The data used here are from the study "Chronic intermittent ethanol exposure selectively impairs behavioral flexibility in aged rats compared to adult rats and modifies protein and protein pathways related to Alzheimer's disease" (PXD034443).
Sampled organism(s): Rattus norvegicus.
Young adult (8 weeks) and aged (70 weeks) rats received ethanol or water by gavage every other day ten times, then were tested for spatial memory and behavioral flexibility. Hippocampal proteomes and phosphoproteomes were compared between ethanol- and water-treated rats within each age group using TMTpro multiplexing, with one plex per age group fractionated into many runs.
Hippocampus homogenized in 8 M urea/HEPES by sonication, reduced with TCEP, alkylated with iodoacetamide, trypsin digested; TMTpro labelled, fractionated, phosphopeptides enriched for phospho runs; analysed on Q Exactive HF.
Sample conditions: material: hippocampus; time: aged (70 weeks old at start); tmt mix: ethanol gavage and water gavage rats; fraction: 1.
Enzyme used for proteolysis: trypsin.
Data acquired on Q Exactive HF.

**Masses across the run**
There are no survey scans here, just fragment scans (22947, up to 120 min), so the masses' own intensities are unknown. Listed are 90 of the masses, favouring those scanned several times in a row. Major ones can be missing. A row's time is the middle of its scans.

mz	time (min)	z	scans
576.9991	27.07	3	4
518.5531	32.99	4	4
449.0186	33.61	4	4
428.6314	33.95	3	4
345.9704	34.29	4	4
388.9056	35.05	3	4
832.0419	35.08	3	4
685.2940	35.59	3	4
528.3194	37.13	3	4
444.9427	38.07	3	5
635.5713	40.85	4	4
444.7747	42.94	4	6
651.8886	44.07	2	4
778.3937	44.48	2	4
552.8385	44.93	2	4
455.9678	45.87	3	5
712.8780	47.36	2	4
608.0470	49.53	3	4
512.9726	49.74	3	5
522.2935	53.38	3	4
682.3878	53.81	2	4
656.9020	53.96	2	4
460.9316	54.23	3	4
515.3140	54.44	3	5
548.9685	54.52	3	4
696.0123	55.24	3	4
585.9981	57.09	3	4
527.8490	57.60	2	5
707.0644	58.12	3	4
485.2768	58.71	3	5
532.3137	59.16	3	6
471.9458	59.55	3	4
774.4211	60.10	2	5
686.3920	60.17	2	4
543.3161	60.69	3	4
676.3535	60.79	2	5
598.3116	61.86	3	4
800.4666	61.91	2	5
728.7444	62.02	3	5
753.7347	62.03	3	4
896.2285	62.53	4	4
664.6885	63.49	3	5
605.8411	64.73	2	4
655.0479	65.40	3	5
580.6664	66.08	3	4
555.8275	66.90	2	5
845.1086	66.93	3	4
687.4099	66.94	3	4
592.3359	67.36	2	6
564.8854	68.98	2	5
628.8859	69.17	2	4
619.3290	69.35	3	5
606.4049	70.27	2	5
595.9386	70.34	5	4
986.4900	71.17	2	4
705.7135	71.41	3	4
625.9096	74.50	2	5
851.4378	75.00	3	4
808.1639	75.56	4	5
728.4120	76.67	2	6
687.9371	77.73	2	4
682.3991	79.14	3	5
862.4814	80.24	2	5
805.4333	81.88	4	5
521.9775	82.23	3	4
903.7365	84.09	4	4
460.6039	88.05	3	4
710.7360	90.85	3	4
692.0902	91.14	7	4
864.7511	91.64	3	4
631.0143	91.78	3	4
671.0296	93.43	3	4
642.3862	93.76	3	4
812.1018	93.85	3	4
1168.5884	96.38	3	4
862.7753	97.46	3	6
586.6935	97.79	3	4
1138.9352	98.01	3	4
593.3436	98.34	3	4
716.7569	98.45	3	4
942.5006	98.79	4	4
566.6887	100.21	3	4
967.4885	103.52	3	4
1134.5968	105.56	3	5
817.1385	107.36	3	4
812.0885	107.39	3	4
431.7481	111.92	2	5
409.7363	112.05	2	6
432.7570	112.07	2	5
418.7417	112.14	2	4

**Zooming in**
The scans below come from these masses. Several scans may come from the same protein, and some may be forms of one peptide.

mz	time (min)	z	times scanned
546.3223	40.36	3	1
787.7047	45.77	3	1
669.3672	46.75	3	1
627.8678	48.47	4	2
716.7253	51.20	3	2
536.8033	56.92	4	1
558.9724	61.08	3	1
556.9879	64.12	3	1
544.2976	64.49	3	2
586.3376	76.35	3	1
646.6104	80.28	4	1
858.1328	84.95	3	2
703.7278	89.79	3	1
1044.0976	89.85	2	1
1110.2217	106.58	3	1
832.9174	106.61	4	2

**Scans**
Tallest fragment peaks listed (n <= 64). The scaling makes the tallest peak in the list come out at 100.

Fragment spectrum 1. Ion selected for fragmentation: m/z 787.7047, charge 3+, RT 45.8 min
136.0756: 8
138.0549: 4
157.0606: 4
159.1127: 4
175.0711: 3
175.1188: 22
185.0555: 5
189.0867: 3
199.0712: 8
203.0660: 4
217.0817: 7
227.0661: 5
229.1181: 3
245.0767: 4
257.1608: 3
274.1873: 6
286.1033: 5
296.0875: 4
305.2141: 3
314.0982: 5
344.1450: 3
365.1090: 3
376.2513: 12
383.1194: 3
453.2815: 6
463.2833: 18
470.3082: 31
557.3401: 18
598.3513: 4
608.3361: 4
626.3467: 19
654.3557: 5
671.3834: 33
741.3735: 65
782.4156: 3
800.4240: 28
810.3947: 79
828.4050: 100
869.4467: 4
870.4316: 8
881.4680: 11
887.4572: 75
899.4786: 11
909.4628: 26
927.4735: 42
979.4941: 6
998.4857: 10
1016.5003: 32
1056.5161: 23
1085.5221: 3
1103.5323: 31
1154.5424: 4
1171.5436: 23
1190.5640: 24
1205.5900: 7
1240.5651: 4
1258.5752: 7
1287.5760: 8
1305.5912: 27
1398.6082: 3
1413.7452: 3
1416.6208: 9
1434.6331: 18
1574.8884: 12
Assignments: y1 +R (175.1188), y2 +V (274.1873), y4 +PV (470.3082), y5 +S (557.3401), y6 +N (671.3834), y7 +E (800.4240), y8 +S (887.4572), y9 +E (1016.5003), y10 +S (1103.5323), y11 +S (1190.5640), y12 +D (1305.5912), y13 +E (1434.6331), b1 +[+304.2071]-A (376.2513), b2 +S (463.2833), b3 +Y (626.3467), b4 +D (741.3735), b5 +S (828.4050), b6 +V (927.4735), b7 +E (1056.5161), b8 +D (1171.5436), b9 +S (1258.5752), y2-17 (257.1608), y4-17 (453.2815), y6-17 (654.3557), y7-18 (782.4156), y8-18 (869.4467), y8-17 (870.4316), y9-18 (998.4857), y10-18 (1085.5221), y12-18 (1287.5760), y13-18 (1416.6208), b3-18 (608.3361), b5-18 (810.3947), b6-18 (909.4628), b9-18 (1240.5651), a3 (598.3513), a6 (899.4786), int(SS-18) (157.0606), int(SS) (175.0711), int(DS-18) (185.0555), int(SE-28) (189.0867), int(SE-18) (199.0712), int(DS) (203.0660), int(SE) (217.0817), int(ED-18) (227.0661), int(VE) (229.1181), int(ED) (245.0767), int(VED) (344.1450), Y immonium (136.0756), whole tag (305.2141)
Peptide call: [+304.2071]-ASYDSVEDSSESENSPVVR
Conf.: almost certain

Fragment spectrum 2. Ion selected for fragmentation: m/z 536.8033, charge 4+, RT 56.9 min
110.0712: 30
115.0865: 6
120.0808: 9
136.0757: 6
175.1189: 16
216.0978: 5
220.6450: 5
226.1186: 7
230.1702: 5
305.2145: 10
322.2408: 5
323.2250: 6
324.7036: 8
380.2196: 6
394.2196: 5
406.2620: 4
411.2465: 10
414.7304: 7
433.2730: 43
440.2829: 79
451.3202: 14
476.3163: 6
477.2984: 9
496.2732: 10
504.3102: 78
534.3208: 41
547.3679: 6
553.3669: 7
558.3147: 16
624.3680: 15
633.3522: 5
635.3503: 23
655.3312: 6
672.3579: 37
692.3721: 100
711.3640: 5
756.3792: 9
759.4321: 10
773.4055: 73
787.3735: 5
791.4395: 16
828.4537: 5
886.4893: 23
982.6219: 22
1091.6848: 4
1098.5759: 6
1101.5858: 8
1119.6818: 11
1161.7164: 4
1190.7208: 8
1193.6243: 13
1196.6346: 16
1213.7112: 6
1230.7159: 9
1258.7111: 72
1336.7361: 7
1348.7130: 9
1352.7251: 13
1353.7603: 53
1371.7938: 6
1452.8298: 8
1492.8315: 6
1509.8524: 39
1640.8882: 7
Assignments: y1 +K[+304.2071] (451.3202), y10 (1258.7111), y14 (1640.8882), b1 +[+304.2071]-Q (433.2730), b2 +A (504.3102), b6 (886.4893), b8 +QS (1101.5858), a2 (476.3163), int(GPA) (226.1186), whole tag (305.2145)
Peptide call: [+304.2071]-QAPTPSQSPAAQGPAK[+304.2071]
Conf.: highly likely

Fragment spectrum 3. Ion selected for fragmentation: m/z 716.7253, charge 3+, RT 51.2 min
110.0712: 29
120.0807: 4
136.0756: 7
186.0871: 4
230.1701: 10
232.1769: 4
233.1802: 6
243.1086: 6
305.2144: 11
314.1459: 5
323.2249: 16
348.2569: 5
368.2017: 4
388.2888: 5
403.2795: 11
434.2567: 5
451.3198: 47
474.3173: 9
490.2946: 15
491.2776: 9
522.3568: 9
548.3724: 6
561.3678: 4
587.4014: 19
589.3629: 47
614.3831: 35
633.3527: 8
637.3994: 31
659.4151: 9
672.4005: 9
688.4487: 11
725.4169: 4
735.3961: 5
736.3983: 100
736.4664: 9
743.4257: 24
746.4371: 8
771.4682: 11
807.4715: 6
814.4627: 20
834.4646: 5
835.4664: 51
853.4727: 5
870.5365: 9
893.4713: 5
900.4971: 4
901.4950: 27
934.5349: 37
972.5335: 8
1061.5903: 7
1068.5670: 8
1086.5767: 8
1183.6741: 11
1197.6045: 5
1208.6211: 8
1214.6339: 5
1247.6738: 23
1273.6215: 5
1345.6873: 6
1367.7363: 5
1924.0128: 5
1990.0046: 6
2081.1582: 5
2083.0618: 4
Assignments: y1 +K[+304.2071] (451.3198), y2 +Y (614.3831), y3 +E (743.4257), y4 +A (814.4627), y5 +S (901.4950), y6 +A (972.5335), y7 +N (1086.5767), y8 +Q (1214.6339), b2 +[+304.2071]-GQ (490.2946), b3 +V (589.3629), b4 +M[+15.9949] (736.3983), b5 +V (835.4664), b6 +V (934.5349), b9 +QNA (1247.6738), y3-18 (725.4169), y7-18 (1068.5670), y8-17 (1197.6045), b4-64 (672.4005), b5-64 (771.4682), b6-64 (870.5365), b9-64 (1183.6741), a3 (561.3678), a5 (807.4715), int(NA) (186.0871), int(QN) (243.1086), int(QNA) (314.1459), Y immonium (136.0756), whole tag (305.2144)
Peptide call: [+304.2071]-GQVM[+15.9949]VVQNASAEYK[+304.2071]
Conf.: almost certain

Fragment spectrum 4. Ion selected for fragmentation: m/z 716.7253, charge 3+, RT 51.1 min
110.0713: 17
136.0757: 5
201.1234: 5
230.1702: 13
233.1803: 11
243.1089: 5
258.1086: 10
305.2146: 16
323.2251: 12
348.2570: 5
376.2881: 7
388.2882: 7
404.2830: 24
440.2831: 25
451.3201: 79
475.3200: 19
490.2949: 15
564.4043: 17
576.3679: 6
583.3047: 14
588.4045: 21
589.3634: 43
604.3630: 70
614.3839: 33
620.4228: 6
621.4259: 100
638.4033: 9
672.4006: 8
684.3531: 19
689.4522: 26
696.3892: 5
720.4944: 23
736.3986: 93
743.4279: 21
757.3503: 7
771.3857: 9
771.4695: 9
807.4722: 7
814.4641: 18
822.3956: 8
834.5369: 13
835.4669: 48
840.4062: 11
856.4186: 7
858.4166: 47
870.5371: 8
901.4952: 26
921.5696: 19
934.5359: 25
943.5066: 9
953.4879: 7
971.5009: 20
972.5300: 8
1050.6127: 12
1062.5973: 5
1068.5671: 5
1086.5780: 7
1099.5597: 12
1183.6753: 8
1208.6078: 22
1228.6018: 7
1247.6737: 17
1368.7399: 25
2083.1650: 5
The same precursor as scan 3 and at about the same time. Shared peaks include that scan's b9, y1, y2, y3, y4, y5, y6 and y7.
Assignments: y1 +K[+304.2071] (451.3201), y2 +Y (614.3839), y3 +E (743.4279), y4 +A (814.4641), y5 +S (901.4952), y6 +A (972.5300), y7 +N (1086.5780), b2 +[+304.2071]-GQ (490.2949), b3 +V (589.3634), b4 +M[+15.9949] (736.3986), b5 +V (835.4669), b6 +V (934.5359), b7 +Q (1062.5973), b9 +NA (1247.6737), y7-18 (1068.5671), b4-64 (672.4006), b5-64 (771.4695), b6-64 (870.5371), b9-64 (1183.6753), a5 (807.4722), Y immonium (136.0757), whole tag (305.2146)
Peptide call: [+304.2071]-GQVM[+15.9949]VVQNASAEYK[+304.2071]
Conf.: almost certain

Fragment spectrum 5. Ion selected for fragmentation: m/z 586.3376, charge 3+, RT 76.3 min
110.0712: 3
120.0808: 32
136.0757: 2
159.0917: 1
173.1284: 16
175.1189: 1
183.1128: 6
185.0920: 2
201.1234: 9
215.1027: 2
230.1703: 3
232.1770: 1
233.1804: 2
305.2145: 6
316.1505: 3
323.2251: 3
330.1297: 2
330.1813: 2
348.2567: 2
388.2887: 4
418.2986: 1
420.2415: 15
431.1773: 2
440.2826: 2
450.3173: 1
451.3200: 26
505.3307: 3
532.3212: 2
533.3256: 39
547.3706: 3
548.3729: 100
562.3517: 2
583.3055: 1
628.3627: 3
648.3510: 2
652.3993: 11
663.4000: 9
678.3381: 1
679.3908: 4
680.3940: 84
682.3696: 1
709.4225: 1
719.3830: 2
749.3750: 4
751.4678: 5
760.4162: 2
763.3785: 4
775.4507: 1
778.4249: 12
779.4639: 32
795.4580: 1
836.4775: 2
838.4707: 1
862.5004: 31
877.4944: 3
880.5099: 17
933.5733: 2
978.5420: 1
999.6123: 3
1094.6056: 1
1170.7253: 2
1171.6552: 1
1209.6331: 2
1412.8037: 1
Assignments: y1 +K[+304.2071] (451.3200), y2 +P (548.3729), y3 +D (663.4000), y4 +D (778.4249), y5 +V (877.4944), y6 +T (978.5420), b1 +[+304.2071]-D (420.2415), b2 +L (533.3256), b3 +F (680.3940), b4 +V (779.4639), b5 +T (880.5099), b7 +VD (1094.6056), b8 +D (1209.6331), y4-18 (760.4162), b5-18 (862.5004), a2 (505.3307), a3 (652.3993), a4 (751.4678), int(VT-28) (173.1284), int(VT-18) (183.1128), int(VT) (201.1234), int(VD) (215.1027), int(TVD) (316.1505), int(VDD) (330.1297), int(TVDD) (431.1773), F immonium (120.0808), whole tag (305.2145)
Peptide call: [+304.2071]-DLFVTVDDPK[+304.2071]
Conf.: almost certain

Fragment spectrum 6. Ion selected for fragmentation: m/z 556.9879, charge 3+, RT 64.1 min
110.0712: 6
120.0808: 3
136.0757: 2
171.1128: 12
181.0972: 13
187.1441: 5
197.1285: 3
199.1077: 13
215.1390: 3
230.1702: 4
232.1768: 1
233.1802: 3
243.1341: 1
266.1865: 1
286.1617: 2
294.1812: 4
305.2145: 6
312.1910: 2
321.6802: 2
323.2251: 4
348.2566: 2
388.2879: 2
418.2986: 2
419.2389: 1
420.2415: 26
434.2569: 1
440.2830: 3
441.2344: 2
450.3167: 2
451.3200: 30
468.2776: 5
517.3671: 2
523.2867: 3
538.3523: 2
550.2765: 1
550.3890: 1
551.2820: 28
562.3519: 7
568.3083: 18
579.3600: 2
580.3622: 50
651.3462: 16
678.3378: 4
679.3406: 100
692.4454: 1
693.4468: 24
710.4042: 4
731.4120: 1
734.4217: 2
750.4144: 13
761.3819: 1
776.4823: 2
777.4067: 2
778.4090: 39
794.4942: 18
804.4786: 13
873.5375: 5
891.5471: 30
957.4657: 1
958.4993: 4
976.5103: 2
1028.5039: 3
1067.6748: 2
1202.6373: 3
Assignments: y1 +K[+304.2071] (451.3200), y2 +E (580.3622), y3 +I (693.4468), y4 +T (794.4942), y5 +P (891.5471), b1 +[+304.2071]-D (420.2415), b2 +M (551.2820), b3 +Q (679.3406), b4 +V (778.4090), b6 +PT (976.5103), y2-18 (562.3519), y4-18 (776.4823), y5-18 (873.5375), b4-17 (761.3819), b6-18 (958.4993), a2 (523.2867), a3 (651.3462), a4 (750.4144), int(PT-28) (171.1128), int(PT-18) (181.0972), int(TI-28) (187.1441), int(VP) (197.1285), int(PT) (199.1077), int(TI) (215.1390), int(IE) (243.1341), int(PTI-18) (294.1812), int(PTI) (312.1910), int(PTIE) (441.2344), whole tag (305.2145)
Peptide call: [+304.2071]-DMQVPTIEK[+304.2071]
Conf.: almost certain

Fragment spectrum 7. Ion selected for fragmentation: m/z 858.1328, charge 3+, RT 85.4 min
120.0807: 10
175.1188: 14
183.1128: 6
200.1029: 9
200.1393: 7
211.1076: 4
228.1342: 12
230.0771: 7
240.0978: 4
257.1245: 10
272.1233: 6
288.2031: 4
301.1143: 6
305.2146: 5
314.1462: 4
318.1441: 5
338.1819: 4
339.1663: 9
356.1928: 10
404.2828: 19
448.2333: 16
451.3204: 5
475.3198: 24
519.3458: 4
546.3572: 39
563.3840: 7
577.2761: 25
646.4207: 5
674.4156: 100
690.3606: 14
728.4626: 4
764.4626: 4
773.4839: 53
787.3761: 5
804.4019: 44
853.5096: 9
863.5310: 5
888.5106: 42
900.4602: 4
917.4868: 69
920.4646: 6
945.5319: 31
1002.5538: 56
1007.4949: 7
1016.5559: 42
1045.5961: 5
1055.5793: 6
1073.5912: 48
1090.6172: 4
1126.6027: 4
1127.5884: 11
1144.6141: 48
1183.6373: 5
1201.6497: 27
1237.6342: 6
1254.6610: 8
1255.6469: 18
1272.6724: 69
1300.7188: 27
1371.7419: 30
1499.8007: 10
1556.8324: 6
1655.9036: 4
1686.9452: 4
Assignments: y1 +R (175.1188), y2 +L (288.2031), y3 +C[+57.0215] (448.2333), y4 +E (577.2761), y5 +I (690.3606), y6 +N (804.4019), y7 +L (917.4868), y8 +V (1016.5559), y9 +Q (1144.6141), y10 +Q (1272.6724), y11 +V (1371.7419), y12 +Q (1499.8007), y16^2 (900.4602), b1 +[+304.2071]-V (404.2828), b2 +A (475.3198), b3 +A (546.3572), b4 +Q (674.4156), b5 +V (773.4839), b6 +D (888.5106), b7 +G (945.5319), b8 +G (1002.5538), b9 +A (1073.5912), b10 +Q (1201.6497), b11 +V (1300.7188), b13 +QQ (1556.8324), b14 +V (1655.9036), y6-17 (787.3761), y9-18 (1126.6027), y9-17 (1127.5884), y10-18 (1254.6610), y10-17 (1255.6469), b9-18 (1055.5793), b10-18 (1183.6373), a4 (646.4207), a9 (1045.5961), int(AQ) (200.1029), int(QV-28) (200.1393), int(QV) (228.1342), int(DGG) (230.0771), int(QQ) (257.1245), int(VDG) (272.1233), int(DGGA) (301.1143), int(GGAQ) (314.1462), int(QVQ) (356.1928), whole tag (305.2146)
Peptide call: [+304.2071]-VAAQVDGGAQVQQVLNIEC[+57.0215]LR
Conf.: almost certain

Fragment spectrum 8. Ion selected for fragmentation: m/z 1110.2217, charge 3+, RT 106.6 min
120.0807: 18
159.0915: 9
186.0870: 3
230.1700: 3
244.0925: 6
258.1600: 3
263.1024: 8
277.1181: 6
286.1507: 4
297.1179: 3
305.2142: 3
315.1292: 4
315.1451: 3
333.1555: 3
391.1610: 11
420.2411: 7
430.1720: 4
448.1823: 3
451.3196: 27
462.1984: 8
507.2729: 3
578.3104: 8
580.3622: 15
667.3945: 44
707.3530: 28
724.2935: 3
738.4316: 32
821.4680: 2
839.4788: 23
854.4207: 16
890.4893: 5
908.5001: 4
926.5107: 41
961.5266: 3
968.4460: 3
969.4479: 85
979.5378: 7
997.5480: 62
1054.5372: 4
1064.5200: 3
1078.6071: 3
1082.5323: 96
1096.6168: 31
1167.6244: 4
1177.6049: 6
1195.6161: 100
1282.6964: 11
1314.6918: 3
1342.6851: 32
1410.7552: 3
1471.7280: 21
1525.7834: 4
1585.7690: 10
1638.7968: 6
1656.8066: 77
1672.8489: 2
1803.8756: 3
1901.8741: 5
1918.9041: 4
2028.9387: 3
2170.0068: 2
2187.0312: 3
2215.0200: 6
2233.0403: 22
Assignments: y1 +K[+304.2071] (451.3196), y2 +E (580.3622), y3 +S (667.3945), y4 +A (738.4316), y5 +T (839.4788), y6 +S (926.5107), y7 +A (997.5480), y8 +V (1096.6168), y9 +W (1282.6964), y10 +Q (1410.7552), y11 +D (1525.7834), y12 +F (1672.8489), b1 +[+304.2071]-D (420.2411), b2 +S (507.2729), b3 +A (578.3104), b4 +E (707.3530), b5 +F (854.4207), b6 +D (969.4479), b7 +L (1082.5323), b8 +L (1195.6161), b9 +F (1342.6851), b10 +E (1471.7280), b11 +N (1585.7690), b12 +A (1656.8066), b13 +F (1803.8756), b14 +D (1918.9041), b16 +QW (2233.0403), y5-18 (821.4680), y6-18 (908.5001), y7-18 (979.5378), y8-18 (1078.6071), b7-18 (1064.5200), b8-18 (1177.6049), b12-18 (1638.7968), b14-17 (1901.8741), b15-18 (2028.9387), b16-18 (2215.0200), a7 (1054.5372), a8 (1167.6244), a9 (1314.6918), int(NA) (186.0870), int(EN) (244.0925), int(FD) (263.1024), int(EF) (277.1181), int(ENA-18) (297.1179), int(ENA) (315.1292), int(QW) (315.1451), int(NAF) (333.1555), int(FEN) (391.1610), int(DQW) (430.1720), int(NAFD) (448.1823), int(FENA) (462.1984), F immonium (120.0807), W immonium (159.0915), whole tag (305.2142)
Peptide call: [+304.2071]-DSAEFDLLFENAFDQWVASTASEK[+304.2071]
Conf.: almost certain

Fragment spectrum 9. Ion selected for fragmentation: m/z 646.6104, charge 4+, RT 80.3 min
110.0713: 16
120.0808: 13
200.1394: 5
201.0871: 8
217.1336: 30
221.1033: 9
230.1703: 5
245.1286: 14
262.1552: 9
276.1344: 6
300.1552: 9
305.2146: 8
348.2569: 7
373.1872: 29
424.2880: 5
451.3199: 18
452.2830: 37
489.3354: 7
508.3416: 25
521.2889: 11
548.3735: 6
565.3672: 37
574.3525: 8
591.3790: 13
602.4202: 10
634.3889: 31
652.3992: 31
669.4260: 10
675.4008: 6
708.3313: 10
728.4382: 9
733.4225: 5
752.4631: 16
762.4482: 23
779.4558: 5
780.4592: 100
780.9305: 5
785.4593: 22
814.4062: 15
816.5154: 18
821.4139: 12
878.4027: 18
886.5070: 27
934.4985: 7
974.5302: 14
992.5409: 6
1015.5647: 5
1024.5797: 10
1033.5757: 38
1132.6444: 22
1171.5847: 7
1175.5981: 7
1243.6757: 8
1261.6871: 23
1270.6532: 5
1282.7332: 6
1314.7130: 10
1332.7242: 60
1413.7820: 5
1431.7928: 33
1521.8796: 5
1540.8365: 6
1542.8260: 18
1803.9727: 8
Assignments: y1 +K[+304.2071] (451.3199), y2 +G (508.3416), y7 (1033.5757), y8 +V (1132.6444), y9 +E (1261.6871), y10 +A (1332.7242), y11 +V (1431.7928), y14 +PFQ (1803.9727), b1 +[+304.2071]-F (452.2830), b2 +L (565.3672), b3 +S (652.3992), b4 +Q (780.4592), b6 +PF (1024.5797), y7-18 (1015.5647), y9-18 (1243.6757), y10-18 (1314.7130), y11-18 (1413.7820), y12-17 (1542.8260), b3-18 (634.3889), b4-18 (762.4482), a1 (424.2880), a4 (752.4631), int(AE) (201.0871), int(PF-28) (217.1336), int(PF) (245.1286), int(FQ) (276.1344), int(VAE) (300.1552), int(QPF) (373.1872), H immonium (110.0713), F immonium (120.0808), whole tag (305.2146)
Peptide call: [+304.2071]-FLSQPFQVAEVVTGHMGK[+304.2071]
Conf.: more likely than not

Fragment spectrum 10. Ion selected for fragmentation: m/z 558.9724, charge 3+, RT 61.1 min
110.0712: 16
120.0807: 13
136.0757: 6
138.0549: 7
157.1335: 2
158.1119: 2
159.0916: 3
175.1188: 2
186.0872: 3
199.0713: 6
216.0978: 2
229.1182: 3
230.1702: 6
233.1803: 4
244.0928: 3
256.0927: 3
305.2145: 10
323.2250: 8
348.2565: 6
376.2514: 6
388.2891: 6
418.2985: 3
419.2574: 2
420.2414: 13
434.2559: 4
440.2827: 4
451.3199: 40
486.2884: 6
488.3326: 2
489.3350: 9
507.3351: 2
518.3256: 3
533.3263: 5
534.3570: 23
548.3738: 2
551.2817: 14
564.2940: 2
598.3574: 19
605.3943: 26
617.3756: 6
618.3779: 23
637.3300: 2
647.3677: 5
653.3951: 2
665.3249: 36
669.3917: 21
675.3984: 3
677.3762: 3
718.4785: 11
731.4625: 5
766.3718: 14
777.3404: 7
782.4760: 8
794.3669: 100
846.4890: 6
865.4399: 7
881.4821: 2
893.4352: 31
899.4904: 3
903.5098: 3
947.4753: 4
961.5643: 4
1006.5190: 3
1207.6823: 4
Assignments: y1 +K[+304.2071] (451.3199), y2 +M[+15.9949] (598.3574), y3 +A (669.3917), y4 +L (782.4760), b1 +[+304.2071]-D (420.2414), b2 +M (551.2817), b3 +N (665.3249), b4 +E (794.3669), b5 +V (893.4352), b6 +L (1006.5190), y2-64 (534.3570), y3-64 (605.3943), y4-64 (718.4785), b4-17 (777.3404), a3 (637.3300), a4 (766.3718), a5 (865.4399), int(NE-28) (216.0978), int(EV) (229.1182), int(NE) (244.0928), whole tag (305.2145)
Peptide call: [+304.2071]-DMNEVLAM[+15.9949]K[+304.2071]
Conf.: almost certain

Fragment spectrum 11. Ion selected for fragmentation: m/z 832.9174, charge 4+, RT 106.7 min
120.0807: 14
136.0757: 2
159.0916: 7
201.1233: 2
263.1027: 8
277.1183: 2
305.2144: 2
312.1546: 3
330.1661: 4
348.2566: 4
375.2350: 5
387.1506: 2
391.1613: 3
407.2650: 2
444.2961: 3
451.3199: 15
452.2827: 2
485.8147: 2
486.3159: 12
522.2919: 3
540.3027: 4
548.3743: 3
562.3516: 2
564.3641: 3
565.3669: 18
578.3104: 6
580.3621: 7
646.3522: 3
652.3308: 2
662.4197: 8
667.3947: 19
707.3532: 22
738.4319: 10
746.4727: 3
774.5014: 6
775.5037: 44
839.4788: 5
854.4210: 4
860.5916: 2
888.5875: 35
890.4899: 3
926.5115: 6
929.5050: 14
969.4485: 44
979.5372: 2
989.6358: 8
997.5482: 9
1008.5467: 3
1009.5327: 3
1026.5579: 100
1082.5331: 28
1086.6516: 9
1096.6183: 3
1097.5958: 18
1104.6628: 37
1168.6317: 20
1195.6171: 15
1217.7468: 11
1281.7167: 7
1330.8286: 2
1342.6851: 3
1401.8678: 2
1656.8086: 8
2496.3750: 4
The same neutral mass as scan 8, in a different charge state and at about the same time. The peaks in common include scan 8's y1, y2, y3, y4, y5, y6, y7 and y8.
Assignments: y1 +K[+304.2071] (451.3199), y2 +E (580.3621), y3 +S (667.3947), y4 +A (738.4319), y5 +T (839.4788), y6 +S (926.5115), y7 +A (997.5482), y8 +V (1096.6183), b3 +[+304.2071]-DSA (578.3104), b4 +E (707.3532), b5 +F (854.4210), b6 +D (969.4485), b7 +L (1082.5331), b8 +L (1195.6171), b9 +F (1342.6851), b12 +ENA (1656.8086), y2-18 (562.3516), y7-18 (979.5372), y8-17^2 (540.3027), int(FEN) (391.1613), F immonium (120.0807), W immonium (159.0916), whole tag (305.2144)
Peptide call: [+304.2071]-DSAEFDLLFENAFDQWVASTASEK[+304.2071]
Conf.: almost certain
Probable second peptide in the scan: [+304.2071]-FLPLITDILAAPPSVGVDISR [z=3] - y3 (375.2350), b2 (565.3669), y6 (646.3522), b3 (662.4197), b4 (775.5037), b5 (888.5875), y9 (929.5050), b6 (989.6358), y10 (1026.5579), y11 (1097.5958), b7 (1104.6628), y12 (1168.6317), b8 (1217.7468), y13 (1281.7167), b9 (1330.8286), b10 (1401.8678)

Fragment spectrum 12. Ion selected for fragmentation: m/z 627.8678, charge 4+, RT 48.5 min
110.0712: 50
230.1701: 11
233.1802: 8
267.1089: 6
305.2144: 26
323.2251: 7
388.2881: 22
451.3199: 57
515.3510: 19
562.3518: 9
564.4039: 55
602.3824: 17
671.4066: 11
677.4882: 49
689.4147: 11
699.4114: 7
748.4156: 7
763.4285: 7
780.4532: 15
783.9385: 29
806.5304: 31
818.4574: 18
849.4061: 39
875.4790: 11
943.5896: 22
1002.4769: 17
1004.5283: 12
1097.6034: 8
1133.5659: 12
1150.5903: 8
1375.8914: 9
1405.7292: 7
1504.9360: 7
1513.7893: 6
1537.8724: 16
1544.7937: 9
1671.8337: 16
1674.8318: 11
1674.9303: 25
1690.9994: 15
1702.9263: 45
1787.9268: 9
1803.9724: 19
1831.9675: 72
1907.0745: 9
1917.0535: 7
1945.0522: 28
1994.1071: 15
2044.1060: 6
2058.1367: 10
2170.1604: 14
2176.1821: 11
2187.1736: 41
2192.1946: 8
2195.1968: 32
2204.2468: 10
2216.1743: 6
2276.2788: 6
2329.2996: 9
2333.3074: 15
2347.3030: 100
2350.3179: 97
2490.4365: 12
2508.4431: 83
Assignments: y1 +K[+304.2071] (451.3199), y2 +L (564.4039), y3 +I (677.4882), y4 +E (806.5304), y5 +H (943.5896), y6 +K[+304.2071] (1375.8914), y7 +E (1504.9360), y9 +GE (1690.9994), y11 +SE (1907.0745), y12 +S (1994.1071), b2 +[+304.2071]-PL (515.3510), b3 +S (602.3824), b4 +S (689.4147), b5 +E (818.4574), b6 +G (875.4790), b7 +E (1004.5283), b8 +E (1133.5659), b10 +K[+304.2071]H (1702.9263), b11 +E (1831.9675), b12 +I (1945.0522), b13 +L (2058.1367), b4-18 (671.4066), a10 (1674.9303), a11 (1803.9724), a12 (1917.0535), parent (2508.4431), int(HE) (267.1089), int(EK[+304.2071]) (562.3518), int(EK[+304.2071]H) (699.4114), int(GEEK[+304.2071]) (748.4156), H immonium (110.0712), whole tag (305.2144)
Peptide call: [+304.2071]-PLSSEGEEK[+304.2071]HEILK[+304.2071]
Conf.: almost certain

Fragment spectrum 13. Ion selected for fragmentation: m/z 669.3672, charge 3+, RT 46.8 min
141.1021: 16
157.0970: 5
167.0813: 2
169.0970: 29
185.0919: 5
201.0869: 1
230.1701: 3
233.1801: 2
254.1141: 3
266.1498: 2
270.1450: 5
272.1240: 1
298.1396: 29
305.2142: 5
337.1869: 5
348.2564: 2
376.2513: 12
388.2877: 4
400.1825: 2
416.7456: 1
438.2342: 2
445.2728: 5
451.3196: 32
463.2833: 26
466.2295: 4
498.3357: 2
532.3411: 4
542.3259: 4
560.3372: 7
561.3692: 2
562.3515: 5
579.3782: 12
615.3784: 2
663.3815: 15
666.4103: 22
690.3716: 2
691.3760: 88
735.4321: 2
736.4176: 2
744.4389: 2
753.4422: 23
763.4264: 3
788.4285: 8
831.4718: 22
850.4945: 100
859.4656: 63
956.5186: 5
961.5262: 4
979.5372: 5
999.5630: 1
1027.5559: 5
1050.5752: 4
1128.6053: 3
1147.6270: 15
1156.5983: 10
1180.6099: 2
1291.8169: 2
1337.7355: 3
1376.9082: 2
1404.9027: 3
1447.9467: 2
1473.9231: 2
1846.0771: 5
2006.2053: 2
Assignments: y1 +K[+304.2071] (451.3196), y2 +Q (579.3782), y3 +S (666.4103), y4 +S (753.4422), y5 +P (850.4945), y6 +E (979.5372), y7 +A (1050.5752), y8 +P (1147.6270), b1 +[+304.2071]-A (376.2513), b2 +S (463.2833), b3 +P (560.3372), b4 +M (691.3760), b5 +P (788.4285), b6 +A (859.4656), b7 +P (956.5186), b8 +A (1027.5559), b9 +E (1156.5983), y2-18 (561.3692), y2-17 (562.3515), y4-18 (735.4321), y4-17 (736.4176), y5-18^2 (416.7456), y6-18 (961.5262), b2-18 (445.2728), b3-18 (542.3259), a1 (348.2564), a3 (532.3411), a4 (663.3815), a6 (831.4718), a8 (999.5630), a9 (1128.6053), int(PA-28) (141.1021), int(SP-28) (157.0970), int(SP-18) (167.0813), int(PA) (169.0970), int(SP) (185.0919), int(AE) (201.0869), int(PSS-18) (254.1141), int(PAP) (266.1498), int(PSS) (272.1240), int(PAE) (298.1396), int(PAPA) (337.1869), int(PSSQ) (400.1825), int(PAPAE) (466.2295), whole tag (305.2142)
Peptide call: [+304.2071]-ASPMPAPAEPSSQK[+304.2071]
Conf.: almost certain

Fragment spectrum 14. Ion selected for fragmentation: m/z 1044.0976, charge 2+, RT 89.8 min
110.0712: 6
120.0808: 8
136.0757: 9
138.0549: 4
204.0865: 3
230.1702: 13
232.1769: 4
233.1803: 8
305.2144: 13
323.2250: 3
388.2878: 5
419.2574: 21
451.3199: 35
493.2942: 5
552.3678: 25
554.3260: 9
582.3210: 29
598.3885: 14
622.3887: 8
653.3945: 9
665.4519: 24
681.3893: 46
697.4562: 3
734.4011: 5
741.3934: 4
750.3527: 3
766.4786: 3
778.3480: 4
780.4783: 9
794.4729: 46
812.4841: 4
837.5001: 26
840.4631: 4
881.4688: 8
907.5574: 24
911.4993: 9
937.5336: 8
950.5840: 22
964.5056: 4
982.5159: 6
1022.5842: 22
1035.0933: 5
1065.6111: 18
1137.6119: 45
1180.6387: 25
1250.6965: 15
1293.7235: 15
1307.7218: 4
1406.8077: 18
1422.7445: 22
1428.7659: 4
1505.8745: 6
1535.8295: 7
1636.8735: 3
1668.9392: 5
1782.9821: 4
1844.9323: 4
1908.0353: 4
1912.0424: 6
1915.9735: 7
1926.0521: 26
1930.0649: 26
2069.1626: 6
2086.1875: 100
Assignments: y1 +K[+304.2071] (451.3199), y2 +T (552.3678), y3 +I (665.4519), y4 +D (780.4783), y5 +G (837.5001), y6 +I (950.5840), y7 +D (1065.6111), y8 +D (1180.6387), y9 +I (1293.7235), y10 +L (1406.8077), y11 +V (1505.8745), y12 +Y (1668.9392), b1 +[+304.2071]-N (419.2574), b2 +Y (582.3210), b3 +V (681.3893), b4 +L (794.4729), b5 +I (907.5574), b6 +D (1022.5842), b7 +D (1137.6119), b8 +I (1250.6965), b9 +G (1307.7218), b10 +D (1422.7445), b11 +I (1535.8295), b12 +T (1636.8735), a2 (554.3260), a3 (653.3945), a4 (766.4786), parent-18^2 (1035.0933), Y immonium (136.0757), whole tag (305.2144)
Peptide call: [+304.2071]-NYVLIDDIGDITK[+304.2071]
Conf.: almost certain

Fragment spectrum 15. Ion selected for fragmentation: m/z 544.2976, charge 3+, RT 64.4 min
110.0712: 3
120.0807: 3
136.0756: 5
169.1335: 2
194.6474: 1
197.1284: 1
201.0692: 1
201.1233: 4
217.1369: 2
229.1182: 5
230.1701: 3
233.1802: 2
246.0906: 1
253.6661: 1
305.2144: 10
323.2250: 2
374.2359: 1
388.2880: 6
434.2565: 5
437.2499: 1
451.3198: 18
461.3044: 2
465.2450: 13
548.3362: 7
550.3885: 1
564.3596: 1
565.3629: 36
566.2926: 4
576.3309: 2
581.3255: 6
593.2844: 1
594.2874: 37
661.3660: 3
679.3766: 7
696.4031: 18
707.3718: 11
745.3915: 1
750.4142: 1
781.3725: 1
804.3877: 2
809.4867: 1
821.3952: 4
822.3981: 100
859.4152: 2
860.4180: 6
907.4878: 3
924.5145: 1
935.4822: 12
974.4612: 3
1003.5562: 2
Assignments: y1 +K[+304.2071] (451.3198), y2 +N (565.3629), y3 +M (696.4031), y4 +I (809.4867), y5 +D (924.5145), b1 +[+304.2071]-C[+57.0215] (465.2450), b2 +E (594.2874), b3 +L (707.3718), b4 +D (822.3981), b5 +I (935.4822), y2-17 (548.3362), y5-17 (907.4878), b4-18 (804.3877), a1 (437.2499), a2 (566.2926), a3 (679.3766), int(LD-28) (201.1233), int(LD) (229.1182), int(MN) (246.0906), whole tag (305.2144)
Peptide call: [+304.2071]-C[+57.0215]ELDIMNK[+304.2071]
Conf.: almost certain

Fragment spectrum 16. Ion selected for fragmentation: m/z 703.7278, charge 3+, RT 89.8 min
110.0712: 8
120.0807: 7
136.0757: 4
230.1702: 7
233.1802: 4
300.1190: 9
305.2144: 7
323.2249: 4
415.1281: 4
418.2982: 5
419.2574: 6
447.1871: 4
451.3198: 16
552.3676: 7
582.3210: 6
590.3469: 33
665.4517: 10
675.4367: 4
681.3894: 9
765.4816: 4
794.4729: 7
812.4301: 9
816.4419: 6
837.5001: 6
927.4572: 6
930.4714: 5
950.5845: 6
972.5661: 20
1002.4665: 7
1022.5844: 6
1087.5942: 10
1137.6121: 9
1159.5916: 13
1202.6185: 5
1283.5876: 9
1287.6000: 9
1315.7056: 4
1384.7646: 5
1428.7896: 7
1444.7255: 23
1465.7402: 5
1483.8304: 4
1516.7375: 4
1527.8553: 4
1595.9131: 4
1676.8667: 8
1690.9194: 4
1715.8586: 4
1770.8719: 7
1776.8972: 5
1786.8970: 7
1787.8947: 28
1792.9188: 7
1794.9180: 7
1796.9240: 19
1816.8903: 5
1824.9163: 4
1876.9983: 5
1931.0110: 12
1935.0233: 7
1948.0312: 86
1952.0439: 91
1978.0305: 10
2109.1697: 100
Relative to scan 14, this peptide measures about 21.98 Da heavier. Recurring here: scan 14's b3, b4, b6, y1, y2, y3, y5 and y6. Moved by the same mass: scan 14's b7 to 1159.5916, b10 to 1444.7255, y7 to 1087.5942, y8 to 1202.6185, y9 to 1315.7056.
Assignments: y1 +K[+304.2071] (451.3198), y2 +T (552.3676), y3 +I (665.4517), y5 +GD (837.5001), y6 +I (950.5845), y7 +D[+21.9819] (1087.5942), y8 +D (1202.6185), y9 +I (1315.7056), y10 +L (1428.7896), y11 +V (1527.8553), y12 +Y (1690.9194), b1 +[+304.2071]-N (419.2574), b2 +Y (582.3210), b3 +V (681.3894), b4 +L (794.4729), b6 +ID (1022.5844), b7 +D[+21.9819] (1159.5916), b10 +IGD (1444.7255), parent (2109.1697), Y immonium (136.0757), whole tag (305.2144)
Peptide call: [+304.2071]-NYVLIDDIGDITK[+304.2071] and a sodium ion in place of a proton (+21.982 Da), position not fixed by the fragments
Conf.: highly likely

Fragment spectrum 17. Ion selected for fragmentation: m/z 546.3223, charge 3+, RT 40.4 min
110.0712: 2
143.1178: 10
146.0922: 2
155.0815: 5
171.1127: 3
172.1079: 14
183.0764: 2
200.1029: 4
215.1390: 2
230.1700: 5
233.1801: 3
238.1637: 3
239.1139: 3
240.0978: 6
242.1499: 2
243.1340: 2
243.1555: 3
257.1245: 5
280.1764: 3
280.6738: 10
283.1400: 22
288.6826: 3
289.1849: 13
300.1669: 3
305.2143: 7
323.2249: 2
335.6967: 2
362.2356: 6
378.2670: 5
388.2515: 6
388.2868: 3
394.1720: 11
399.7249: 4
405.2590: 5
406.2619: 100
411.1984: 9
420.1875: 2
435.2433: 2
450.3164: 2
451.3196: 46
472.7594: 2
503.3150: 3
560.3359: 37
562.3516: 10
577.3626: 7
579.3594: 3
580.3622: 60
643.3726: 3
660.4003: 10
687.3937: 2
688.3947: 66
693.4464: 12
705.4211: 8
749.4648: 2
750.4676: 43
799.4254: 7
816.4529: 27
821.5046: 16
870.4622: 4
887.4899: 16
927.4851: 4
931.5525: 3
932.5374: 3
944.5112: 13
Assignments: y1 +K[+304.2071] (451.3196), y2 +E (580.3622), y3 +L (693.4464), y4 +G (750.4676), y5 +A (821.5046), b1 +[+304.2071]-T (406.2619), b2 +P (503.3150), b3 +G (560.3359), b4 +Q (688.3947), b5 +Q (816.4529), b6 +A (887.4899), b7 +G (944.5112), y2-18 (562.3516), y6-18 (931.5525), y6-17 (932.5374), b5-17 (799.4254), b6-17 (870.4622), b7-17 (927.4851), a1 (378.2670), a4 (660.4003), int(GL-28) (143.1178), int(PG) (155.0815), int(GL) (171.1127), int(QA-28) (172.1079), int(QA) (200.1029), int(LE-28) (215.1390), int(AGL) (242.1499), int(LE) (243.1340), int(QQ) (257.1245), int(PGQ) (283.1400), int(PGQQ) (411.1984), whole tag (305.2143)
Peptide call: [+304.2071]-TPGQQAGLEK[+304.2071]
Conf.: almost certain

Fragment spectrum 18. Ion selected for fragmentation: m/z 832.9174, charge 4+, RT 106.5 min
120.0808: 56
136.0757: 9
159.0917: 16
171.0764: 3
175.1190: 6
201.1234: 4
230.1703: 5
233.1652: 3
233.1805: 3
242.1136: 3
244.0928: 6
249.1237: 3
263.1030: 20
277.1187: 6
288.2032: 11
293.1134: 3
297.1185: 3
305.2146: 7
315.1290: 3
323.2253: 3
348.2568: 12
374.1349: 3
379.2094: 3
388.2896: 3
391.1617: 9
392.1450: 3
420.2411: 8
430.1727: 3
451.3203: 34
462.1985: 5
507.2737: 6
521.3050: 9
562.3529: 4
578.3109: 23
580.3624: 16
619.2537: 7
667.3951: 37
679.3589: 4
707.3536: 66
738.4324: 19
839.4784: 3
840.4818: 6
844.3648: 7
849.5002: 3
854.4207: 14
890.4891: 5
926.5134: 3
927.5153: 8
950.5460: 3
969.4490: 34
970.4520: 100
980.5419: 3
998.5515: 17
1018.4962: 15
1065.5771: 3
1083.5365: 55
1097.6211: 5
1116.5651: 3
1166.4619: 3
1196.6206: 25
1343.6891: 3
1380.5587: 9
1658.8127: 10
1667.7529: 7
The same precursor as scan 11 and at about the same time. Recurring here: scan 11's b5, b6, y1, y2, y3, y4, y5 and y6.
Assignments: y1 +K[+304.2071] (451.3203), y2 +E (580.3624), y3 +S (667.3951), y4 +A (738.4324), y5 +T (839.4784), y6 +S (926.5134), b1 +[+304.2071]-D (420.2411), b2 +S (507.2737), b3 +A (578.3109), b4 +E (707.3536), b5 +F (854.4207), b6 +D (969.4490), y2-18 (562.3529), a4 (679.3589), int(EN) (244.0928), int(EF-28) (249.1237), int(FD) (263.1030), int(EF) (277.1187), int(ENA-18) (297.1185), int(ENA) (315.1290), int(EFD-18) (374.1349), int(FEN) (391.1617), int(EFD) (392.1450), int(DQW) (430.1727), int(FENA) (462.1985), F immonium (120.0808), W immonium (159.0917), whole tag (305.2146)
Peptide call: [+304.2071]-DSAEFDLLFENAFDQWVASTASEK[+304.2071]
Conf.: almost certain

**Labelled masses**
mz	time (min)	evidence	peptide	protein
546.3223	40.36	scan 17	[+304.2071]-TPGQQAGLEK[+304.2071]	Pclo
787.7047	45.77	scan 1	[+304.2071]-ASYDSVEDSSESENSPVVR	Pclo
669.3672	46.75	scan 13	[+304.2071]-ASPMPAPAEPSSQK[+304.2071]	Pclo
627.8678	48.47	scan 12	[+304.2071]-PLSSEGEEK[+304.2071]HEILK[+304.2071]	Pclo
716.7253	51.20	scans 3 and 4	[+304.2071]-GQVM[+15.9949]VVQNASAEYK[+304.2071]	Pclo
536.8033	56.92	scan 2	[+304.2071]-QAPTPSQSPAAQGPAK[+304.2071]	Pclo
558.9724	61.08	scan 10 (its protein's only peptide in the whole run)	[+304.2071]-DMNEVLAM[+15.9949]K[+304.2071]	Ankmy2 (rests on one peptide)
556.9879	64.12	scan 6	[+304.2071]-DMQVPTIEK[+304.2071]	Pclo
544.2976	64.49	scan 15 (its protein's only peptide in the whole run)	[+304.2071]-C[+57.0215]ELDIMNK[+304.2071]	Crbn (rests on one peptide)
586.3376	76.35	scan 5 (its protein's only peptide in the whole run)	[+304.2071]-DLFVTVDDPK[+304.2071]	Snx30 (rests on one peptide)
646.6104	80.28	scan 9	[+304.2071]-FLSQPFQVAEVVTGHMGK[+304.2071] (uncertain)	-
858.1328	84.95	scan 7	[+304.2071]-VAAQVDGGAQVQQVLNIEC[+57.0215]LR	Ap2a1
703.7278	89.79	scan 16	[+304.2071]-NYVLIDDIGDITK[+304.2071] plus a sodium ion in place of a proton (+21.982 Da), site not determined	Pclo
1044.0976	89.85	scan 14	[+304.2071]-NYVLIDDIGDITK[+304.2071]	Pclo
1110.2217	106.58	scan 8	[+304.2071]-DSAEFDLLFENAFDQWVASTASEK[+304.2071]	Stxbp6
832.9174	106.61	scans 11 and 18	[+304.2071]-DSAEFDLLFENAFDQWVASTASEK[+304.2071]	Stxbp6

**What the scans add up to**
- Scans 1, 2, 3, 4, 6, 12, 13, 14, 16 and 17: 8 peptides of Protein piccolo (Pclo, Q9JKS6). These scans cover residues 309-318, 917-932, 1085-1098, 1203-1216, 1455-1473, 3991-4003, 4686-4699 and 4811-4819 of its 5085 residues.